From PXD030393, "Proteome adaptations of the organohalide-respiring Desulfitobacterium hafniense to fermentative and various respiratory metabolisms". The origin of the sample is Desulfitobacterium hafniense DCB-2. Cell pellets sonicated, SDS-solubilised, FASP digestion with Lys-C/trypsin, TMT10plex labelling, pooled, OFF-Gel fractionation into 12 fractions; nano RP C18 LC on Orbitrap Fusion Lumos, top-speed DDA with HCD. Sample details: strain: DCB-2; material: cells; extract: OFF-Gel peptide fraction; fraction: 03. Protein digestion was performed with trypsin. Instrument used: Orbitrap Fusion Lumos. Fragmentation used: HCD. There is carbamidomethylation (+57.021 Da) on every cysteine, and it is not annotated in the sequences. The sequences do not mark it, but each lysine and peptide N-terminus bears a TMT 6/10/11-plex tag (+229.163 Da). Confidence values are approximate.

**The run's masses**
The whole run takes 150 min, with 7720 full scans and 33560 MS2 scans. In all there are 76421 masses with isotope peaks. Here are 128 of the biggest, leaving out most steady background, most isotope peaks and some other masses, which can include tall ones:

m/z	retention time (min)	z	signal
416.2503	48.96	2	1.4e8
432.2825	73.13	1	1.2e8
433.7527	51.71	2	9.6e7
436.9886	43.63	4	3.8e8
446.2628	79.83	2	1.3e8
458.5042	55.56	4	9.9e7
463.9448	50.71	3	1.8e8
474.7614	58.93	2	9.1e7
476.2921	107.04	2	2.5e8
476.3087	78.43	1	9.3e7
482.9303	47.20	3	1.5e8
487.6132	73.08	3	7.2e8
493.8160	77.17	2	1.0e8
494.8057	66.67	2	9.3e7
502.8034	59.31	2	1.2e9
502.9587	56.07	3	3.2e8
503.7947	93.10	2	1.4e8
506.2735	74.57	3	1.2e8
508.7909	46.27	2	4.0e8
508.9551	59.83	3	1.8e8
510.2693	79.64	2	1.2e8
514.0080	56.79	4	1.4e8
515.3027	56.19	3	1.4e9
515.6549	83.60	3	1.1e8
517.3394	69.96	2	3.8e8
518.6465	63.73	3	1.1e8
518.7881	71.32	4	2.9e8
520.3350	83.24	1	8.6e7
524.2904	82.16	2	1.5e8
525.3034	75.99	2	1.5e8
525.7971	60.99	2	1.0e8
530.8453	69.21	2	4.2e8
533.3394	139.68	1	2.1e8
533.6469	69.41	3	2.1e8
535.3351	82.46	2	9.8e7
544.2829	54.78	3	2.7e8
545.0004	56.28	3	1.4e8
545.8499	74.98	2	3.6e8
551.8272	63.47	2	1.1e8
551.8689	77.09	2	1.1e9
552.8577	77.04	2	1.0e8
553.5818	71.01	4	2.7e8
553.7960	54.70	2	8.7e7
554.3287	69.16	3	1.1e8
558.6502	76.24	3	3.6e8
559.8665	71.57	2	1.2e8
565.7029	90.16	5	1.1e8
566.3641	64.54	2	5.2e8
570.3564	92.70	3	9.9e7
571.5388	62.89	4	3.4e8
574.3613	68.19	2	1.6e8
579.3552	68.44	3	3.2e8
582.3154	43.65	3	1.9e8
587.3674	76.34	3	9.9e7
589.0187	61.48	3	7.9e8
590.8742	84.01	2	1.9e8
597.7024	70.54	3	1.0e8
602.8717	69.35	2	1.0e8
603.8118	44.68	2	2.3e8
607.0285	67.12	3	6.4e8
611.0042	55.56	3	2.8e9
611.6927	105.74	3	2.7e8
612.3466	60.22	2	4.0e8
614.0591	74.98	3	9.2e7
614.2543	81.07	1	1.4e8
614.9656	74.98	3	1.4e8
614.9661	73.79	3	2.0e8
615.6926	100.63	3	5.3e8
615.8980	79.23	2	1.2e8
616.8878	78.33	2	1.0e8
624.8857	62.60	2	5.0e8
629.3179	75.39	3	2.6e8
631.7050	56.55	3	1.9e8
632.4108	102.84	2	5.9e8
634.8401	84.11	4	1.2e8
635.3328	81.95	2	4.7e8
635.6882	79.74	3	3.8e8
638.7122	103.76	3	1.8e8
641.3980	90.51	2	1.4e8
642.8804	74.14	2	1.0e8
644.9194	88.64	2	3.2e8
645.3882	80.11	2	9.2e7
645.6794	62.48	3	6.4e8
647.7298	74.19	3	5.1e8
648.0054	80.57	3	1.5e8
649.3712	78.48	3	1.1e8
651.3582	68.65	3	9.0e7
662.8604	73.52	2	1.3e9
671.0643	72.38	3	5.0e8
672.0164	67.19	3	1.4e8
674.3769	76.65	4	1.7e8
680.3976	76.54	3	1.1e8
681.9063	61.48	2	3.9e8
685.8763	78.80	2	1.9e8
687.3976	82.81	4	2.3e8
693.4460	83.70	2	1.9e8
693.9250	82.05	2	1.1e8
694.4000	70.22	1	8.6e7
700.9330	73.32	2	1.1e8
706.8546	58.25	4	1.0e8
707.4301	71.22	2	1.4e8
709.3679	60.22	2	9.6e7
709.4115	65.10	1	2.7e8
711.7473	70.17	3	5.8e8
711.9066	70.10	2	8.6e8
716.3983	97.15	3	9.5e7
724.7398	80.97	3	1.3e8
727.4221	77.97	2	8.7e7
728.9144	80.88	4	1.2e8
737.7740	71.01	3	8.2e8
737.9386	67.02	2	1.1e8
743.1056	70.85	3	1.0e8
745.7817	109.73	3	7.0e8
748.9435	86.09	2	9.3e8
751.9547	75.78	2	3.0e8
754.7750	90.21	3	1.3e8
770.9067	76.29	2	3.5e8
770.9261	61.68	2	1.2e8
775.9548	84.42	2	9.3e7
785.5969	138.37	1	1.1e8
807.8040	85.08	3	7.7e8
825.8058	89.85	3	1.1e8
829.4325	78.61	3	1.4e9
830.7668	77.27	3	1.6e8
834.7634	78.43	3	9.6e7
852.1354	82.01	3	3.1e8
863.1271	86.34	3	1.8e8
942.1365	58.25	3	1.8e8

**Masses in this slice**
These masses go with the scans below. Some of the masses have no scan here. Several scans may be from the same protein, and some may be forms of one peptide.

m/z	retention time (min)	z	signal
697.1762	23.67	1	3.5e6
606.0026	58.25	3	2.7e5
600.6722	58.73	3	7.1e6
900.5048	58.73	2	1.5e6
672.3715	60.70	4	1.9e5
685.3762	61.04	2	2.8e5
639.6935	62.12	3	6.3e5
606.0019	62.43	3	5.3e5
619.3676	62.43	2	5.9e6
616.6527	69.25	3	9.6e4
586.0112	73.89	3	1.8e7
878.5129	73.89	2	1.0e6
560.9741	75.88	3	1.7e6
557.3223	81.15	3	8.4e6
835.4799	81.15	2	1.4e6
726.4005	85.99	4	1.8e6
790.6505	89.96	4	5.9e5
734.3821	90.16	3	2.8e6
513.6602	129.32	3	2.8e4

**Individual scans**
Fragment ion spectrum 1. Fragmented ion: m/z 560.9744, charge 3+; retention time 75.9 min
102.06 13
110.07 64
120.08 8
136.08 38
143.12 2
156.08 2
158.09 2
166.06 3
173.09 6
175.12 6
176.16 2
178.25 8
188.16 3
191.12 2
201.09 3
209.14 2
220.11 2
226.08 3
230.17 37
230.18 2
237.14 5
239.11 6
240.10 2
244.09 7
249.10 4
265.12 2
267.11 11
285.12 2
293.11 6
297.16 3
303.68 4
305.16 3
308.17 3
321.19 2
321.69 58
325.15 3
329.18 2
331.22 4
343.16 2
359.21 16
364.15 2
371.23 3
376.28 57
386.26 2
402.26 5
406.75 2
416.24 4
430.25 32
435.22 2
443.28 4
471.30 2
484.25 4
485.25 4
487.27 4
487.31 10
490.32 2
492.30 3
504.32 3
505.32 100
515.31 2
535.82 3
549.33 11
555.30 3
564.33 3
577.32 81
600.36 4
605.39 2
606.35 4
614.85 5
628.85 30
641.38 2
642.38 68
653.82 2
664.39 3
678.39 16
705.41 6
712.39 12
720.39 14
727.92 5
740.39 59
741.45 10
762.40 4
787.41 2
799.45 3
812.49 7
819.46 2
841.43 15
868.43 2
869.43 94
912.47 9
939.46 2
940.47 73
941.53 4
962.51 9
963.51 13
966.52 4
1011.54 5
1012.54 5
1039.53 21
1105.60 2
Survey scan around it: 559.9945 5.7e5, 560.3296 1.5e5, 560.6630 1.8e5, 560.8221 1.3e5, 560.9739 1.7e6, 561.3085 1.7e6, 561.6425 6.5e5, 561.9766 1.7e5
Likeliest peptide: EAFYEAVHEK
ID confidence: 99%
Identified fragments:
376.28 y1
505.32 y2
642.38 y3
321.69 y3++
741.45 y4
371.23 y4++
812.49 y5
406.75 y5++
941.53 y6
359.21 b1
430.25 b2
577.32 b3
740.39 b4
869.43 b5
940.47 b6
1039.53 b7
487.31 y2-H2O
331.22 a1
402.26 a2
549.33 a3
712.39 a4
841.43 a5
912.47 a6
1011.54 a7
555.30 precursor-NH3+++
173.09 int. EA-CO
201.09 int. EA
209.14 int. VH-CO
237.14 int. VH
239.11 int. HE-CO
249.10 int. HE-H2O
265.12 int. YE-CO
267.11 int. HE
293.11 int. YE
308.17 int. AVH
364.15 int. YEA
102.06 imm E
110.07 imm H
120.08 imm F
136.08 imm Y
230.17 whole tag
1012.54 a7 iso1

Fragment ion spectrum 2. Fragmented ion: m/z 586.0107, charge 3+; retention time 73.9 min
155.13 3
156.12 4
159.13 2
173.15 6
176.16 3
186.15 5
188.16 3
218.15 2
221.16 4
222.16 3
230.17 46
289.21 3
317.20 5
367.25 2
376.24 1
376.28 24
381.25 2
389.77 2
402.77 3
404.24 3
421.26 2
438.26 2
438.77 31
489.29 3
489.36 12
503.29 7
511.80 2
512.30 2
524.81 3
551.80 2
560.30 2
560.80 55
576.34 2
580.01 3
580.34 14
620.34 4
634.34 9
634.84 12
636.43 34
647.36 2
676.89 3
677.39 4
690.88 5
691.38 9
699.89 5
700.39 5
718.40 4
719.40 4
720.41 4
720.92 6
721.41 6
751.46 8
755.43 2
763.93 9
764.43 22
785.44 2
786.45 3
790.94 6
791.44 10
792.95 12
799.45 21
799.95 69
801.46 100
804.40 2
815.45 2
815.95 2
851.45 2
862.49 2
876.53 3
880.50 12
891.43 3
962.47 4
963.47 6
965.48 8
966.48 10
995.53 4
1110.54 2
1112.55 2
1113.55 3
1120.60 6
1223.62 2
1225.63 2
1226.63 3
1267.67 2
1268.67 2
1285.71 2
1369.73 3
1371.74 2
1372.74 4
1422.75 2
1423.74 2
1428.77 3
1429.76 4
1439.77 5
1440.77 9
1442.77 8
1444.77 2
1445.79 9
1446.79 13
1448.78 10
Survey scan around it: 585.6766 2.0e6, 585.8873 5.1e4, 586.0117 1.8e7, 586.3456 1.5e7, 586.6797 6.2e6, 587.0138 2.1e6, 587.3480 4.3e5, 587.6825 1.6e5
Likeliest peptide: SSKDEDFLK
ID confidence: 99%
Identified fragments:
376.28 y1
489.36 y2
636.43 y3
751.46 y4
880.50 y5
995.53 y6
720.41 y8++
317.20 b1
404.24 b2
381.25 b3++
876.53 b4
438.77 b4++
503.29 b5++
1120.60 b6
560.80 b6++
1267.67 b7
634.34 b7++
690.88 b8++
862.49 y5-H2O
551.80 b6-H2O++
289.21 a1
376.24 a2
580.01 precursor-H2O+++
580.34 precursor-NH3+++
230.17 whole tag
634.84 b7++ iso1
720.92 y8++ iso1
1268.67 b7 iso1

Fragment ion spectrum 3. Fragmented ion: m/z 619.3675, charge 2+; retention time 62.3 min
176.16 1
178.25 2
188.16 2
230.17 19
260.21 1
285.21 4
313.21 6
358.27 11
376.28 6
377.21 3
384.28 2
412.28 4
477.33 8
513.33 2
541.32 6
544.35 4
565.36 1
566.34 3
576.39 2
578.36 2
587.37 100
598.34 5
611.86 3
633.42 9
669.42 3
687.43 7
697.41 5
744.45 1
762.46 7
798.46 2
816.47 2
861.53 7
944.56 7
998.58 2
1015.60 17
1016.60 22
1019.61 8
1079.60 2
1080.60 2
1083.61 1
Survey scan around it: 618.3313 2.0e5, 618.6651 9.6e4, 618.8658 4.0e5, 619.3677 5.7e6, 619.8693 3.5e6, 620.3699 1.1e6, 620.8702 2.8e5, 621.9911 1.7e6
Likeliest peptide: M(ox)GDLISK
ID confidence: 25%
Lower-ranked matches: none of these (prob. 75%)
Identified fragments:
376.28 y1
576.39 y3
861.53 y6
377.21 b1
358.27 y1-H2O
598.34 b4-CH4SO
798.46 b6-CH4SO
587.37 precursor-CH4SO++
230.17 whole tag

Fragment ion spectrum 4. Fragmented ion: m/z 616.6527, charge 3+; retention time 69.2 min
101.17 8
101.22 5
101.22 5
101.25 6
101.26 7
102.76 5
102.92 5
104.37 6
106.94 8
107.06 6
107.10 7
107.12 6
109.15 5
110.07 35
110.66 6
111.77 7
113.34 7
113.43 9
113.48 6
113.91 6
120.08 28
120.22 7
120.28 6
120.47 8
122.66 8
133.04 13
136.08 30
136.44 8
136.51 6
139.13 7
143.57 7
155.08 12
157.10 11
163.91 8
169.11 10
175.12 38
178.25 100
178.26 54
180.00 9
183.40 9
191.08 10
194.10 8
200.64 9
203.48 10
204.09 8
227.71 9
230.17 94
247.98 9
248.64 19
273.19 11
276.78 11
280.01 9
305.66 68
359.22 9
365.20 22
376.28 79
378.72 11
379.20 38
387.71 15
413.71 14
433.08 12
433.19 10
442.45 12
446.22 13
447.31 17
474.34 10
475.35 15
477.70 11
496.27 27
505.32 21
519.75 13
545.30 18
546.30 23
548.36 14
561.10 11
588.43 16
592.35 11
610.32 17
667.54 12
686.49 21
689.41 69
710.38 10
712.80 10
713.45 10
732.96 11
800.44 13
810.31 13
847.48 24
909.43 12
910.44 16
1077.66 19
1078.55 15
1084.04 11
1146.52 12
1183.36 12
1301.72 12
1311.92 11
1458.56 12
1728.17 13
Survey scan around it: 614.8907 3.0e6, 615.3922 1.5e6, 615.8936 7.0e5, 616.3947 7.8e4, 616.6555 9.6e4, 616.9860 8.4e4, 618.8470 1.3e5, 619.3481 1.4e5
Likeliest peptide: EHNFCIEPSEK
ID confidence: 95%
Identified fragments:
376.28 y1
505.32 y2
592.35 y3
689.41 y4
496.27 b2
248.64 b2++
610.32 b3
305.66 b3++
379.20 b4++
800.44 y5-H2O
110.07 imm H
120.08 imm F
133.04 imm C(cam)
230.17 whole tag

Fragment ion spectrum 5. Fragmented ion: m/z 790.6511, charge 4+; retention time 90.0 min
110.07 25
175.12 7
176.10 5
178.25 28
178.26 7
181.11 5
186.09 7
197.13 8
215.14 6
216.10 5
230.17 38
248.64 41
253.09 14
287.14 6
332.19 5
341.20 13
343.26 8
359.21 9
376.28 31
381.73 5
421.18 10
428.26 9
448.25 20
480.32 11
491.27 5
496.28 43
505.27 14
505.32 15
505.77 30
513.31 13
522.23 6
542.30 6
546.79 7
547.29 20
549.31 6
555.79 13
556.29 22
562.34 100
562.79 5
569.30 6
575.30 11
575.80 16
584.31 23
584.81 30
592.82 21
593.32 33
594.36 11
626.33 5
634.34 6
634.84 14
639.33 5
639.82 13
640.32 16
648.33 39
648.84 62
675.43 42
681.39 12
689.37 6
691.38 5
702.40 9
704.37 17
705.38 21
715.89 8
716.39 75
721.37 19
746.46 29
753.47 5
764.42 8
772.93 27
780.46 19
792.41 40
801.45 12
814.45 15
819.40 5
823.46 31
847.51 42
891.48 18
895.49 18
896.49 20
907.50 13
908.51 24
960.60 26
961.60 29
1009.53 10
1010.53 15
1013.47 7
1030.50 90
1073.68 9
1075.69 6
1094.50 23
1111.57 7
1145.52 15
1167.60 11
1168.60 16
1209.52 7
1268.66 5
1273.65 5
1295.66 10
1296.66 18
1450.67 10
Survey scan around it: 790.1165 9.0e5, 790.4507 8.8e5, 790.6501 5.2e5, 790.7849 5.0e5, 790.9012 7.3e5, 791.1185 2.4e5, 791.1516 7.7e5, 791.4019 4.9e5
Likeliest peptide: unknown

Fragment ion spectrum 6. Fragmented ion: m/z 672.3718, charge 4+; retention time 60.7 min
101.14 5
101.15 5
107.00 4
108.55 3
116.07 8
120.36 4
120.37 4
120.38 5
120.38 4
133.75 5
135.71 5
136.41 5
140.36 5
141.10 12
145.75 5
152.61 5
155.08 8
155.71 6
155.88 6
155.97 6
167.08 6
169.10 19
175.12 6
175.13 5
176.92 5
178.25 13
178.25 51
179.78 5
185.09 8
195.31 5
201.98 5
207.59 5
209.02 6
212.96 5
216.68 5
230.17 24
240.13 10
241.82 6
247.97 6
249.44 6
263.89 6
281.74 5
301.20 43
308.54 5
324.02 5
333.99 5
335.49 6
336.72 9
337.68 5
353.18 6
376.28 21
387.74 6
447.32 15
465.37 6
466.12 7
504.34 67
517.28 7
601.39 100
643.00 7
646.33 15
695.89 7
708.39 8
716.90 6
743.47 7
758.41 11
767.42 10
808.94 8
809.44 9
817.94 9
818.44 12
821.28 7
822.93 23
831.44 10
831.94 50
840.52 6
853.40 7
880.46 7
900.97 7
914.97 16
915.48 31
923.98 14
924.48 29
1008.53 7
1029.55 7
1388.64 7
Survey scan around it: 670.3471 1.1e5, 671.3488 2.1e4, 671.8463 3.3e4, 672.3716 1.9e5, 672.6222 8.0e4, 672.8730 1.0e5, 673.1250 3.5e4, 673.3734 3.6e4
Likeliest peptide: SAEEP(ox)KQTSTEPSPAAPGAK
ID confidence: 70%
Lower-ranked matches: none of these (prob. 30%)
Identified fragments:
376.28 y1
447.32 y2
504.34 y3
601.39 y4
301.20 y4++
336.72 y5++
743.47 y6
840.52 y7
517.28 b3
646.33 b4
716.90 b9++
767.42 b10++
831.94 b11++
880.46 b12++
923.98 b13++
758.41 b10-H2O++
822.93 b11-H2O++
914.97 b13-H2O++
141.10 int. PA-CO
155.08 int. PG
167.08 int. PS-H2O
169.10 int. PA
185.09 int. PS
240.13 int. PAA
353.18 int. PSPA
230.17 whole tag
915.48 b13-H2O++ iso1
924.48 b13++ iso1

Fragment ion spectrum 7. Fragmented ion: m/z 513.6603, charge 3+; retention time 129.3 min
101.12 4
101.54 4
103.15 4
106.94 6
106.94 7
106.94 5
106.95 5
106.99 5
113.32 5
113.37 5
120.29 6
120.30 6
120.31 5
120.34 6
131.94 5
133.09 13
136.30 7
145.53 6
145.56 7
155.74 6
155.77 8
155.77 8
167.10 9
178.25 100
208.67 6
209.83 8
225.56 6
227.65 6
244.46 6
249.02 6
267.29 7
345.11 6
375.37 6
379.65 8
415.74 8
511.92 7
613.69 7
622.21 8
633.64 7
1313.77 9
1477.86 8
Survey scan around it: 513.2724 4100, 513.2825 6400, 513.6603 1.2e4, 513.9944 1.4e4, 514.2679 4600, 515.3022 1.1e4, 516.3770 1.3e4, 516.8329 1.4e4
Likeliest peptide: no confident match

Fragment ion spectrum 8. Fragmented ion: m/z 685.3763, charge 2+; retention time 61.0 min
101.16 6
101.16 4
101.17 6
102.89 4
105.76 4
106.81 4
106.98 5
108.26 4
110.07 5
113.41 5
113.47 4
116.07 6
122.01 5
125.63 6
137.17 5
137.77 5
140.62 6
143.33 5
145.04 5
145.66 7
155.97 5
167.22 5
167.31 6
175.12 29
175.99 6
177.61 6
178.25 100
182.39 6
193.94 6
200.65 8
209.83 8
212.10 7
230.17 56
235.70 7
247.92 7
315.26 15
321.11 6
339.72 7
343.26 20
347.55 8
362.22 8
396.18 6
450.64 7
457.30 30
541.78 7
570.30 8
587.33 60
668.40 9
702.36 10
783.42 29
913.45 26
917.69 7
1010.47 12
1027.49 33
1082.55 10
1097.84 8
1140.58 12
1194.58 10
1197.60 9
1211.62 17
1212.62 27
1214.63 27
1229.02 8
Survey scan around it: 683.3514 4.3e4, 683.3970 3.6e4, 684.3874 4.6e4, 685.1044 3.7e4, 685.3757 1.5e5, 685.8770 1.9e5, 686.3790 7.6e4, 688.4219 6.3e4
Likeliest peptide: LNPNDNQGIR
ID confidence: 99%
Identified fragments:
175.12 y1
587.33 y5
702.36 y6
913.45 y8
1027.49 y9
343.26 b1
457.30 b2
668.40 b4
783.42 b5
1082.55 b8
570.30 y5-NH3
1010.47 y9-NH3
315.26 a1
230.17 whole tag

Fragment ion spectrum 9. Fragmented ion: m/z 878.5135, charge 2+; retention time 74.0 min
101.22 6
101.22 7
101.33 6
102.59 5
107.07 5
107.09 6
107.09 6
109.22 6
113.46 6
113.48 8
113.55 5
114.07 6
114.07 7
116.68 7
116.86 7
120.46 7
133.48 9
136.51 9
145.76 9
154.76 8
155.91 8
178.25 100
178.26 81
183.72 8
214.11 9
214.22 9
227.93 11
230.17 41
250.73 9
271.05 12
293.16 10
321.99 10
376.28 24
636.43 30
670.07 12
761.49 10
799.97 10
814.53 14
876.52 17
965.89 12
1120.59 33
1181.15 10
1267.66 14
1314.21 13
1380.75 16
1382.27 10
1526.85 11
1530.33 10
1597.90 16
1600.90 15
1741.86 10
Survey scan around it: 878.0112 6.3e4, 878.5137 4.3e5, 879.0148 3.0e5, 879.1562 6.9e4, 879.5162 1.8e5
Same neutral mass as scan 2, in a different charge state and at about the same time. Recurring here: that scan's b4, b6, b7, y1 and y3.
Likeliest peptide: SSKDEDFLK
ID confidence: 95%
Identified fragments:
376.28 y1
636.43 y3
761.49 b3
876.52 b4
1120.59 b6
1267.66 b7
1380.75 b8
230.17 whole tag

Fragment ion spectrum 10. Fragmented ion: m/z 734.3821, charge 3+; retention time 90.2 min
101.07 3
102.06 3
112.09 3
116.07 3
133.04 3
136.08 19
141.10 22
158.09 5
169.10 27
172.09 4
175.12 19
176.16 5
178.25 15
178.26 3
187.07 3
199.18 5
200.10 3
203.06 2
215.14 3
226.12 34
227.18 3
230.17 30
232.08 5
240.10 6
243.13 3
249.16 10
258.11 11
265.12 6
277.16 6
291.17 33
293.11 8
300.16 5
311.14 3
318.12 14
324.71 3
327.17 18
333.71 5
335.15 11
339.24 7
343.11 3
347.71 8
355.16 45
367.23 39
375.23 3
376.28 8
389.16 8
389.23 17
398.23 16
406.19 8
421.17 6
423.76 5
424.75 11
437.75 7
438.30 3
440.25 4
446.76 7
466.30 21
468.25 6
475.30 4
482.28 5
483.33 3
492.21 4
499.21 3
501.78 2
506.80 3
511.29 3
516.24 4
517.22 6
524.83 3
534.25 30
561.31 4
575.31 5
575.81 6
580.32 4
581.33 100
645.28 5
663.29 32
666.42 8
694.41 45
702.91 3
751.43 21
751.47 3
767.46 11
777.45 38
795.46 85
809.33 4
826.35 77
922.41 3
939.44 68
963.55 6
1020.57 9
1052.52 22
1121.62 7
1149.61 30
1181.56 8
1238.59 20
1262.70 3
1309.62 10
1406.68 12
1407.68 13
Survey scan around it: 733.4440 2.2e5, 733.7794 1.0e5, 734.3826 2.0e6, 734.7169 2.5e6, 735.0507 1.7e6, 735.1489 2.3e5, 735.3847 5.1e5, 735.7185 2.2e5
Likeliest peptide: HVDLTPAGEILYEQACR
ID confidence: 99%
Identified fragments:
175.12 y1
335.15 y2
406.19 y3
534.25 y4
663.29 y5
826.35 y6
939.44 y7
1052.52 y8
1181.56 y9
1238.59 y10
1309.62 y11
1406.68 y12
367.23 b1
466.30 b2
581.33 b3
291.17 b3++
694.41 b4
347.71 b4++
795.46 b5
398.23 b5++
446.76 b6++
963.55 b7
482.28 b7++
1020.57 b8
1149.61 b9
575.31 b9++
1262.70 b10
158.09 y1-NH3
318.12 y2-NH3
389.16 y3-NH3
516.24 y4-H2O
517.22 y4-NH3
645.28 y5-H2O
809.33 y6-NH3
922.41 y7-NH3
777.45 b5-H2O
389.23 b5-H2O++
437.75 b6-H2O++
501.78 b8-H2O++
339.24 a1
438.30 a2
666.42 a4
767.46 a5
1121.62 a9
141.10 int. PA-CO
169.10 int. PA
187.07 int. GE
199.18 int. IL-CO
200.10 int. QA
215.14 int. LT
226.12 int. PAG
227.18 int. IL
232.08 int. AC
240.10 int. EQ-H2O
243.13 int. EI
249.16 int. LY-CO
258.11 int. EQ
265.12 int. YE-CO
277.16 int. LY
293.11 int. YE
300.16 int. GEI
327.17 int. TPAG
355.16 int. PAGE
421.17 int. YEQ
468.25 int. PAGEI
492.21 int. YEQA
101.07 imm Q
102.06 imm E
112.09 imm R-NH3
133.04 imm C(cam)
136.08 imm Y
230.17 whole tag
575.81 b9++ iso1
1407.68 y12 iso1

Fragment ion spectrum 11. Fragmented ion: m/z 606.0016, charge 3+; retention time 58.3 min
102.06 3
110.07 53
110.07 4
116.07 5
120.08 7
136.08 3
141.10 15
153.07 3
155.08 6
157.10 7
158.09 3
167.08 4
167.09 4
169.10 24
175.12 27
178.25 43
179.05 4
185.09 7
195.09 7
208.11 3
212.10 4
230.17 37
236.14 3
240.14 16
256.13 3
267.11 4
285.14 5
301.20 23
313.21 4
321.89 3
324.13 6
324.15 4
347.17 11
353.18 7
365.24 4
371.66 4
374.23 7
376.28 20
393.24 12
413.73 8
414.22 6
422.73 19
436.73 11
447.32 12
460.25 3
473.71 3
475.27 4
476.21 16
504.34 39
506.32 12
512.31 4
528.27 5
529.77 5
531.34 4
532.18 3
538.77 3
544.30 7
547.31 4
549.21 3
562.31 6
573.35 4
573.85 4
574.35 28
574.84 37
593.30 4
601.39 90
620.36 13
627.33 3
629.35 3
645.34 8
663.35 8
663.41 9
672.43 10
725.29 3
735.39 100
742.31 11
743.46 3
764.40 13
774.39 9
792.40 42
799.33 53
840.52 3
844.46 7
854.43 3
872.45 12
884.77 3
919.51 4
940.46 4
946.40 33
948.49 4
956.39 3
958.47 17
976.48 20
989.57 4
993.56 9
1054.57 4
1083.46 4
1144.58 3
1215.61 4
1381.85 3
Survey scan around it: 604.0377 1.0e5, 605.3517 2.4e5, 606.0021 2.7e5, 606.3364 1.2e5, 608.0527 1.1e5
Likeliest peptide: no reliable match

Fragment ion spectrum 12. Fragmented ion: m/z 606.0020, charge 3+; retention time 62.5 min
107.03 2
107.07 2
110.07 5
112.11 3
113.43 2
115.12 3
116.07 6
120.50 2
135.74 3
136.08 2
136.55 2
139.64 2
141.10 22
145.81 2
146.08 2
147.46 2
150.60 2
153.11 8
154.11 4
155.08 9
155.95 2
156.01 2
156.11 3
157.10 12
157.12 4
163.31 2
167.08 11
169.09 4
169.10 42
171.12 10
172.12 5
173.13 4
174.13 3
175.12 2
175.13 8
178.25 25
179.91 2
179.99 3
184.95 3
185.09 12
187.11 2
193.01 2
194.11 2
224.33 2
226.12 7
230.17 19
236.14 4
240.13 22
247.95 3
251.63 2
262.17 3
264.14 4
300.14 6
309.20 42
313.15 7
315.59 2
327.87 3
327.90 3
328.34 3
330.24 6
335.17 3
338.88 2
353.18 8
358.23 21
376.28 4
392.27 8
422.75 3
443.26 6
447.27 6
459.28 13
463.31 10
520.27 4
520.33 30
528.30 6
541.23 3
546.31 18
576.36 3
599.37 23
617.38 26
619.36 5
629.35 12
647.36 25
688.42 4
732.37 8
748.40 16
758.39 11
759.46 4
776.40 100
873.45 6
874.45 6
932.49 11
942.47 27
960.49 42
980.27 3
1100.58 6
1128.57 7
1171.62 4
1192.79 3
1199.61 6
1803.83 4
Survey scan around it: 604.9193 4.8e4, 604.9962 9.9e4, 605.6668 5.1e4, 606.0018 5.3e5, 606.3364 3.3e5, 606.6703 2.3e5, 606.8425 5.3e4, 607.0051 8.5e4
Likeliest peptide: unidentified

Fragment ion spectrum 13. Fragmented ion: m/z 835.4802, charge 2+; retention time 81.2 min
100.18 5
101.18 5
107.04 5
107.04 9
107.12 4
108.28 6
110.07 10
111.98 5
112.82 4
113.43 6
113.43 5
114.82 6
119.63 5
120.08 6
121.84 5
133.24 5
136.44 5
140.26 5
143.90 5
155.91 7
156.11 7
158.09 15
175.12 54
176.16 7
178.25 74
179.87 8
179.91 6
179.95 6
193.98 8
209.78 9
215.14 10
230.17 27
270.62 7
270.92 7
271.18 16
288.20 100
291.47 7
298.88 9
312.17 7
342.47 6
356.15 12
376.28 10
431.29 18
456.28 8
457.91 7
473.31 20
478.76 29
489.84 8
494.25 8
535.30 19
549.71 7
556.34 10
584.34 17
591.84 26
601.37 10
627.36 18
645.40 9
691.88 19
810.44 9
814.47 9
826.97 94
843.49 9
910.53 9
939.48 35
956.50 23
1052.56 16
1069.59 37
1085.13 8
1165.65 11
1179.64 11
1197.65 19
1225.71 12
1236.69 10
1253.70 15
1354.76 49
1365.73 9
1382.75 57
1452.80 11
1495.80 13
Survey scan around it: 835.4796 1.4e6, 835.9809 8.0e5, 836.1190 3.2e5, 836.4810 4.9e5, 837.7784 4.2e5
Likeliest peptide: SRQPEEILAEIR
ID confidence: 99%
Identified fragments:
175.12 y1
288.20 y2
843.49 y7
1197.65 y10
473.31 b2
601.37 b3
956.50 b6
478.76 b6++
1069.59 b7
535.30 b7++
591.84 b8++
1253.70 b9
627.36 b9++
1382.75 b10
691.88 b10++
158.09 y1-NH3
271.18 y2-NH3
1179.64 y10-H2O
456.28 b2-NH3
584.34 b3-NH3
810.44 b5-NH3
939.48 b6-NH3
1052.56 b7-NH3
1165.65 b8-NH3
1236.69 b9-NH3
1365.73 b10-NH3
1225.71 a9
1354.76 a10
826.97 precursor-NH3++
356.15 int. PEE
230.17 whole tag

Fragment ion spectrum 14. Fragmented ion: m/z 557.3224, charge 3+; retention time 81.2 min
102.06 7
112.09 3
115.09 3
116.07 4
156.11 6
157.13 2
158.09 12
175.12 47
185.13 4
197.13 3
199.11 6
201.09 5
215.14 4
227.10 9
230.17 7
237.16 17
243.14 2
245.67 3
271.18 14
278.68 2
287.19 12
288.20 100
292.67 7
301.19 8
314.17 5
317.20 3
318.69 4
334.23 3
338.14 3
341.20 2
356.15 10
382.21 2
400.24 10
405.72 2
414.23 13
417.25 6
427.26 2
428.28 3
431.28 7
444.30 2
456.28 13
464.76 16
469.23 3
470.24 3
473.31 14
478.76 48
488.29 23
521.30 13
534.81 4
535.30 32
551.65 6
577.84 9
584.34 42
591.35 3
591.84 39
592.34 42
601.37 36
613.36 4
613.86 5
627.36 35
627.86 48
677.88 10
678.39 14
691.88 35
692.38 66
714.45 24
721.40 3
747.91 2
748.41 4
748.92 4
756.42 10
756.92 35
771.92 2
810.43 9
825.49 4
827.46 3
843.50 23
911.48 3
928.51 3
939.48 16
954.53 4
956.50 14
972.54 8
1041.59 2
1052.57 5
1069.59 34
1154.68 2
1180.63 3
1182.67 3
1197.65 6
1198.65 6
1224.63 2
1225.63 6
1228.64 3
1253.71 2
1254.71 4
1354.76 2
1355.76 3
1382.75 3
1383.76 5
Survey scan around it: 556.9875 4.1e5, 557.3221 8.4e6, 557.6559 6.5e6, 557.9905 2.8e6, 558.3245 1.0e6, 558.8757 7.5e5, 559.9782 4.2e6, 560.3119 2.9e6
Same neutral mass as scan 13, at another charge and at about the same time. The peaks in common include scan 13's b9, b9++, b10, b10++, y1, y2, y7 and y10.
Likeliest peptide: SRQPEEILAEIR
ID confidence: 99%
Identified fragments:
175.12 y1
288.20 y2
417.25 y3
488.29 y4
714.45 y6
843.50 y7
972.54 y8
1197.65 y10
317.20 b1
473.31 b2
237.16 b2++
601.37 b3
301.19 b3++
827.46 b5
414.23 b5++
956.50 b6
478.76 b6++
1069.59 b7
535.30 b7++
1182.67 b8
591.84 b8++
1253.71 b9
627.36 b9++
1382.75 b10
691.88 b10++
158.09 y1-NH3
271.18 y2-NH3
825.49 y7-H2O
954.53 y8-H2O
1180.63 y10-NH3
456.28 b2-NH3
584.34 b3-NH3
292.67 b3-NH3++
341.20 b4-NH3++
810.43 b5-NH3
405.72 b5-NH3++
939.48 b6-NH3
470.24 b6-NH3++
1052.57 b7-NH3
928.51 a6
1041.59 a7
1154.68 a8
1354.76 a10
551.65 precursor-NH3+++
157.13 int. LA-CO
185.13 int. LA
199.11 int. PE-CO
201.09 int. AE
215.14 int. EI-CO
227.10 int. PE
243.14 int. EI
314.17 int. LAE
338.14 int. PEE-H2O
356.15 int. PEE
427.26 int. EILA
469.23 int. PEEI
102.06 imm E
112.09 imm R-NH3
230.17 whole tag
592.34 b8++ iso1
627.86 b9++ iso1
1198.65 y10 iso1
1254.71 b9 iso1
1355.76 a10 iso1

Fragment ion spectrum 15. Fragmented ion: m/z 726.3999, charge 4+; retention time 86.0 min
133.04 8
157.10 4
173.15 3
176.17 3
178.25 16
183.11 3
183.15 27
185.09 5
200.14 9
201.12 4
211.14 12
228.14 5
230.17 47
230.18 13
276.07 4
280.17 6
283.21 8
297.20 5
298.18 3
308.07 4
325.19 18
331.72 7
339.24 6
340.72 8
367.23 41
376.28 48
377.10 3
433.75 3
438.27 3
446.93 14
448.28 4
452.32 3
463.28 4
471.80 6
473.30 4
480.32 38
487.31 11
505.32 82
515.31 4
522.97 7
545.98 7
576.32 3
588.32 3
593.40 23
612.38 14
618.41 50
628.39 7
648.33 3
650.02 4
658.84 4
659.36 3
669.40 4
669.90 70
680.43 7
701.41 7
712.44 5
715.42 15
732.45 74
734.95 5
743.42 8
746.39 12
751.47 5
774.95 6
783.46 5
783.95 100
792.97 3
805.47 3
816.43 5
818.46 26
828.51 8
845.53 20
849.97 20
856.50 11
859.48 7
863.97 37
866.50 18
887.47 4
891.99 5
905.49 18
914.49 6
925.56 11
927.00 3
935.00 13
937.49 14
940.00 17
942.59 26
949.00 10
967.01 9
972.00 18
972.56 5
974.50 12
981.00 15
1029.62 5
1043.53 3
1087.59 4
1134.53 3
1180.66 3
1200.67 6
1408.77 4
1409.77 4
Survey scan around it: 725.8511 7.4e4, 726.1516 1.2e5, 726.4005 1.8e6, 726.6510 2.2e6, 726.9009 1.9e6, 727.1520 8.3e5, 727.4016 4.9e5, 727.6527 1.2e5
Likeliest peptide: HLISADKDIDCM(ox)SPLNLEK
ID confidence: 99%
Identified fragments:
376.28 y1
505.32 y2
618.41 y3
732.45 y4
845.53 y5
942.59 y6
471.80 y6++
1029.62 y7
367.23 b1
480.32 b2
593.40 b3
297.20 b3++
680.43 b4
340.72 b4++
751.47 b5
866.50 b6
433.75 b6++
612.38 b7++
669.90 b8++
446.93 b8+++
783.95 b10++
522.97 b10+++
863.97 b11++
576.32 b11+++
937.49 b12++
981.00 b13++
487.31 y2-H2O
715.42 y4-NH3
828.51 y5-NH3
925.56 y6-NH3
463.28 y6-NH3++
331.72 b4-H2O++
774.95 b10-H2O++
972.00 b13-H2O++
339.24 a1
452.32 a2
157.10 int. SP-CO
183.11 int. IS-H2O
183.15 int. PL-CO
185.09 int. SP
200.14 int. LN-CO
201.12 int. IS
211.14 int. PL
228.14 int. LN
276.07 int. DC
280.17 int. SPL-H2O
298.18 int. SPL
308.07 int. CM(ox)
325.19 int. PLN
438.27 int. PLNL
473.30 int. DK
588.32 int. DKD
659.36 int. ADKD
701.41 int. DKDI
133.04 imm C(cam)
230.17 whole tag

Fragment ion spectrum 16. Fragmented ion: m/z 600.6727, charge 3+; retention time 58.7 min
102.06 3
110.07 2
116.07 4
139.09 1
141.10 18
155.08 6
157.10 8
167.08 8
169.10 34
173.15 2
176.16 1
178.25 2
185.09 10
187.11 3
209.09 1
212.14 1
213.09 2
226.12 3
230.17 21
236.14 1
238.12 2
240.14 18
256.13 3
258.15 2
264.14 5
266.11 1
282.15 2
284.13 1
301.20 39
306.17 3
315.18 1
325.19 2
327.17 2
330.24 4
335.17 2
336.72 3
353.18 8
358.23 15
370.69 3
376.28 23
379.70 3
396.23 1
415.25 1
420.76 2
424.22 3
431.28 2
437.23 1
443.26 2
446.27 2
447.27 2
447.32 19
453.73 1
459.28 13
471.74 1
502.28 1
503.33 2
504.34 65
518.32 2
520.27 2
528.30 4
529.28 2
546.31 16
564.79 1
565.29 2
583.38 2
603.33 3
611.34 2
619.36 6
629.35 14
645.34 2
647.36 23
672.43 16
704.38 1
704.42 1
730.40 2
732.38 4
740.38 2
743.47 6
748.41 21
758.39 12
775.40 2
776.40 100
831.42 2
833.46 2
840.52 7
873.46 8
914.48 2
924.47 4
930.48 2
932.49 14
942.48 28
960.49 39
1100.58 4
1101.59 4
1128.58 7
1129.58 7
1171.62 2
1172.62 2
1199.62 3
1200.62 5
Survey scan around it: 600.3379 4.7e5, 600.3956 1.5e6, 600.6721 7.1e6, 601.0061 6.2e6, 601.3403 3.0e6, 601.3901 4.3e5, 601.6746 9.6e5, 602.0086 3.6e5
Likeliest peptide: QTSTEPSPAAPGAK
ID confidence: 99%
Identified fragments:
376.28 y1
447.32 y2
504.34 y3
301.20 y4++
672.43 y5
336.72 y5++
743.47 y6
840.52 y7
420.76 y7++
358.23 b1
459.28 b2
546.31 b3
647.36 b4
776.40 b5
873.46 b6
960.49 b7
1128.58 b9
1199.62 b10
583.38 y4-H2O
528.30 b3-H2O
629.35 b4-H2O
758.39 b5-H2O
942.48 b7-H2O
330.24 a1
431.28 a2
518.32 a3
619.36 a4
748.41 a5
932.49 a7
1100.58 a9
1171.62 a10
141.10 int. PA-CO
155.08 int. PG
157.10 int. PS-CO
167.08 int. PS-H2O
169.10 int. PA
185.09 int. PS
226.12 int. APG
238.12 int. SPA-H2O
240.14 int. PAA
256.13 int. SPA
264.14 int. PSP-H2O
282.15 int. PSP
327.17 int. SPAA
353.18 int. PSPA
424.22 int. PSPAA
102.06 imm E
230.17 whole tag
1101.59 a9 iso1
1129.58 b9 iso1
1172.62 a10 iso1
1200.62 b10 iso1

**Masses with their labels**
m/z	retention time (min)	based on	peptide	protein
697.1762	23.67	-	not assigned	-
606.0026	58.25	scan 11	not assigned	-
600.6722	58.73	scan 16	QTSTEPSPAAPGAK	Electron transfer flavoprotein alpha/beta-subunit (B8FX80)
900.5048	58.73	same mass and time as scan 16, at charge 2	QTSTEPSPAAPGAK	Electron transfer flavoprotein alpha/beta-subunit (B8FX80)
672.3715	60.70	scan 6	SAEEP(ox)KQTSTEPSPAAPGAK (uncertain)	Electron transfer flavoprotein alpha/beta-subunit (B8FX80), if the peptide is right
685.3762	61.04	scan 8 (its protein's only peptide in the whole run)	LNPNDNQGIR	Tetratricopeptide TPR_2 repeat protein (B8FSE6) (rests on one peptide)
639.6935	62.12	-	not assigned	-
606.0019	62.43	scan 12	not assigned	-
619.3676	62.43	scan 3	M(ox)GDLISK (only a guess)	Transcriptional regulator, TetR family (B8FPU1), if the peptide is right
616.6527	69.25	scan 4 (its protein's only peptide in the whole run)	EHNFCIEPSEK	Transcriptional regulator, XRE family (B8FWV3) (rests on one peptide)
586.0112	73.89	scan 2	SSKDEDFLK	Cobyrinic acid ac-diamide synthase (B8FXA4)
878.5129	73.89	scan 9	SSKDEDFLK	Cobyrinic acid ac-diamide synthase (B8FXA4)
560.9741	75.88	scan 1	EAFYEAVHEK	Transcriptional regulator, TetR family (B8FPU1)
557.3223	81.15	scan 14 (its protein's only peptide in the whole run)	SRQPEEILAEIR	miaB (rests on one peptide)
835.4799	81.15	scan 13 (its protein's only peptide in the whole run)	SRQPEEILAEIR	miaB (rests on one peptide)
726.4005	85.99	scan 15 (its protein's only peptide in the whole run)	HLISADKDIDCM(ox)SPLNLEK	folD1 (rests on one peptide)
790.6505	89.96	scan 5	not assigned	-
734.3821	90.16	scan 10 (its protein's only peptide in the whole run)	HVDLTPAGEILYEQACR	Transcriptional regulator, LysR family (B8G0Z2) (rests on one peptide)
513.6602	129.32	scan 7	not assigned	-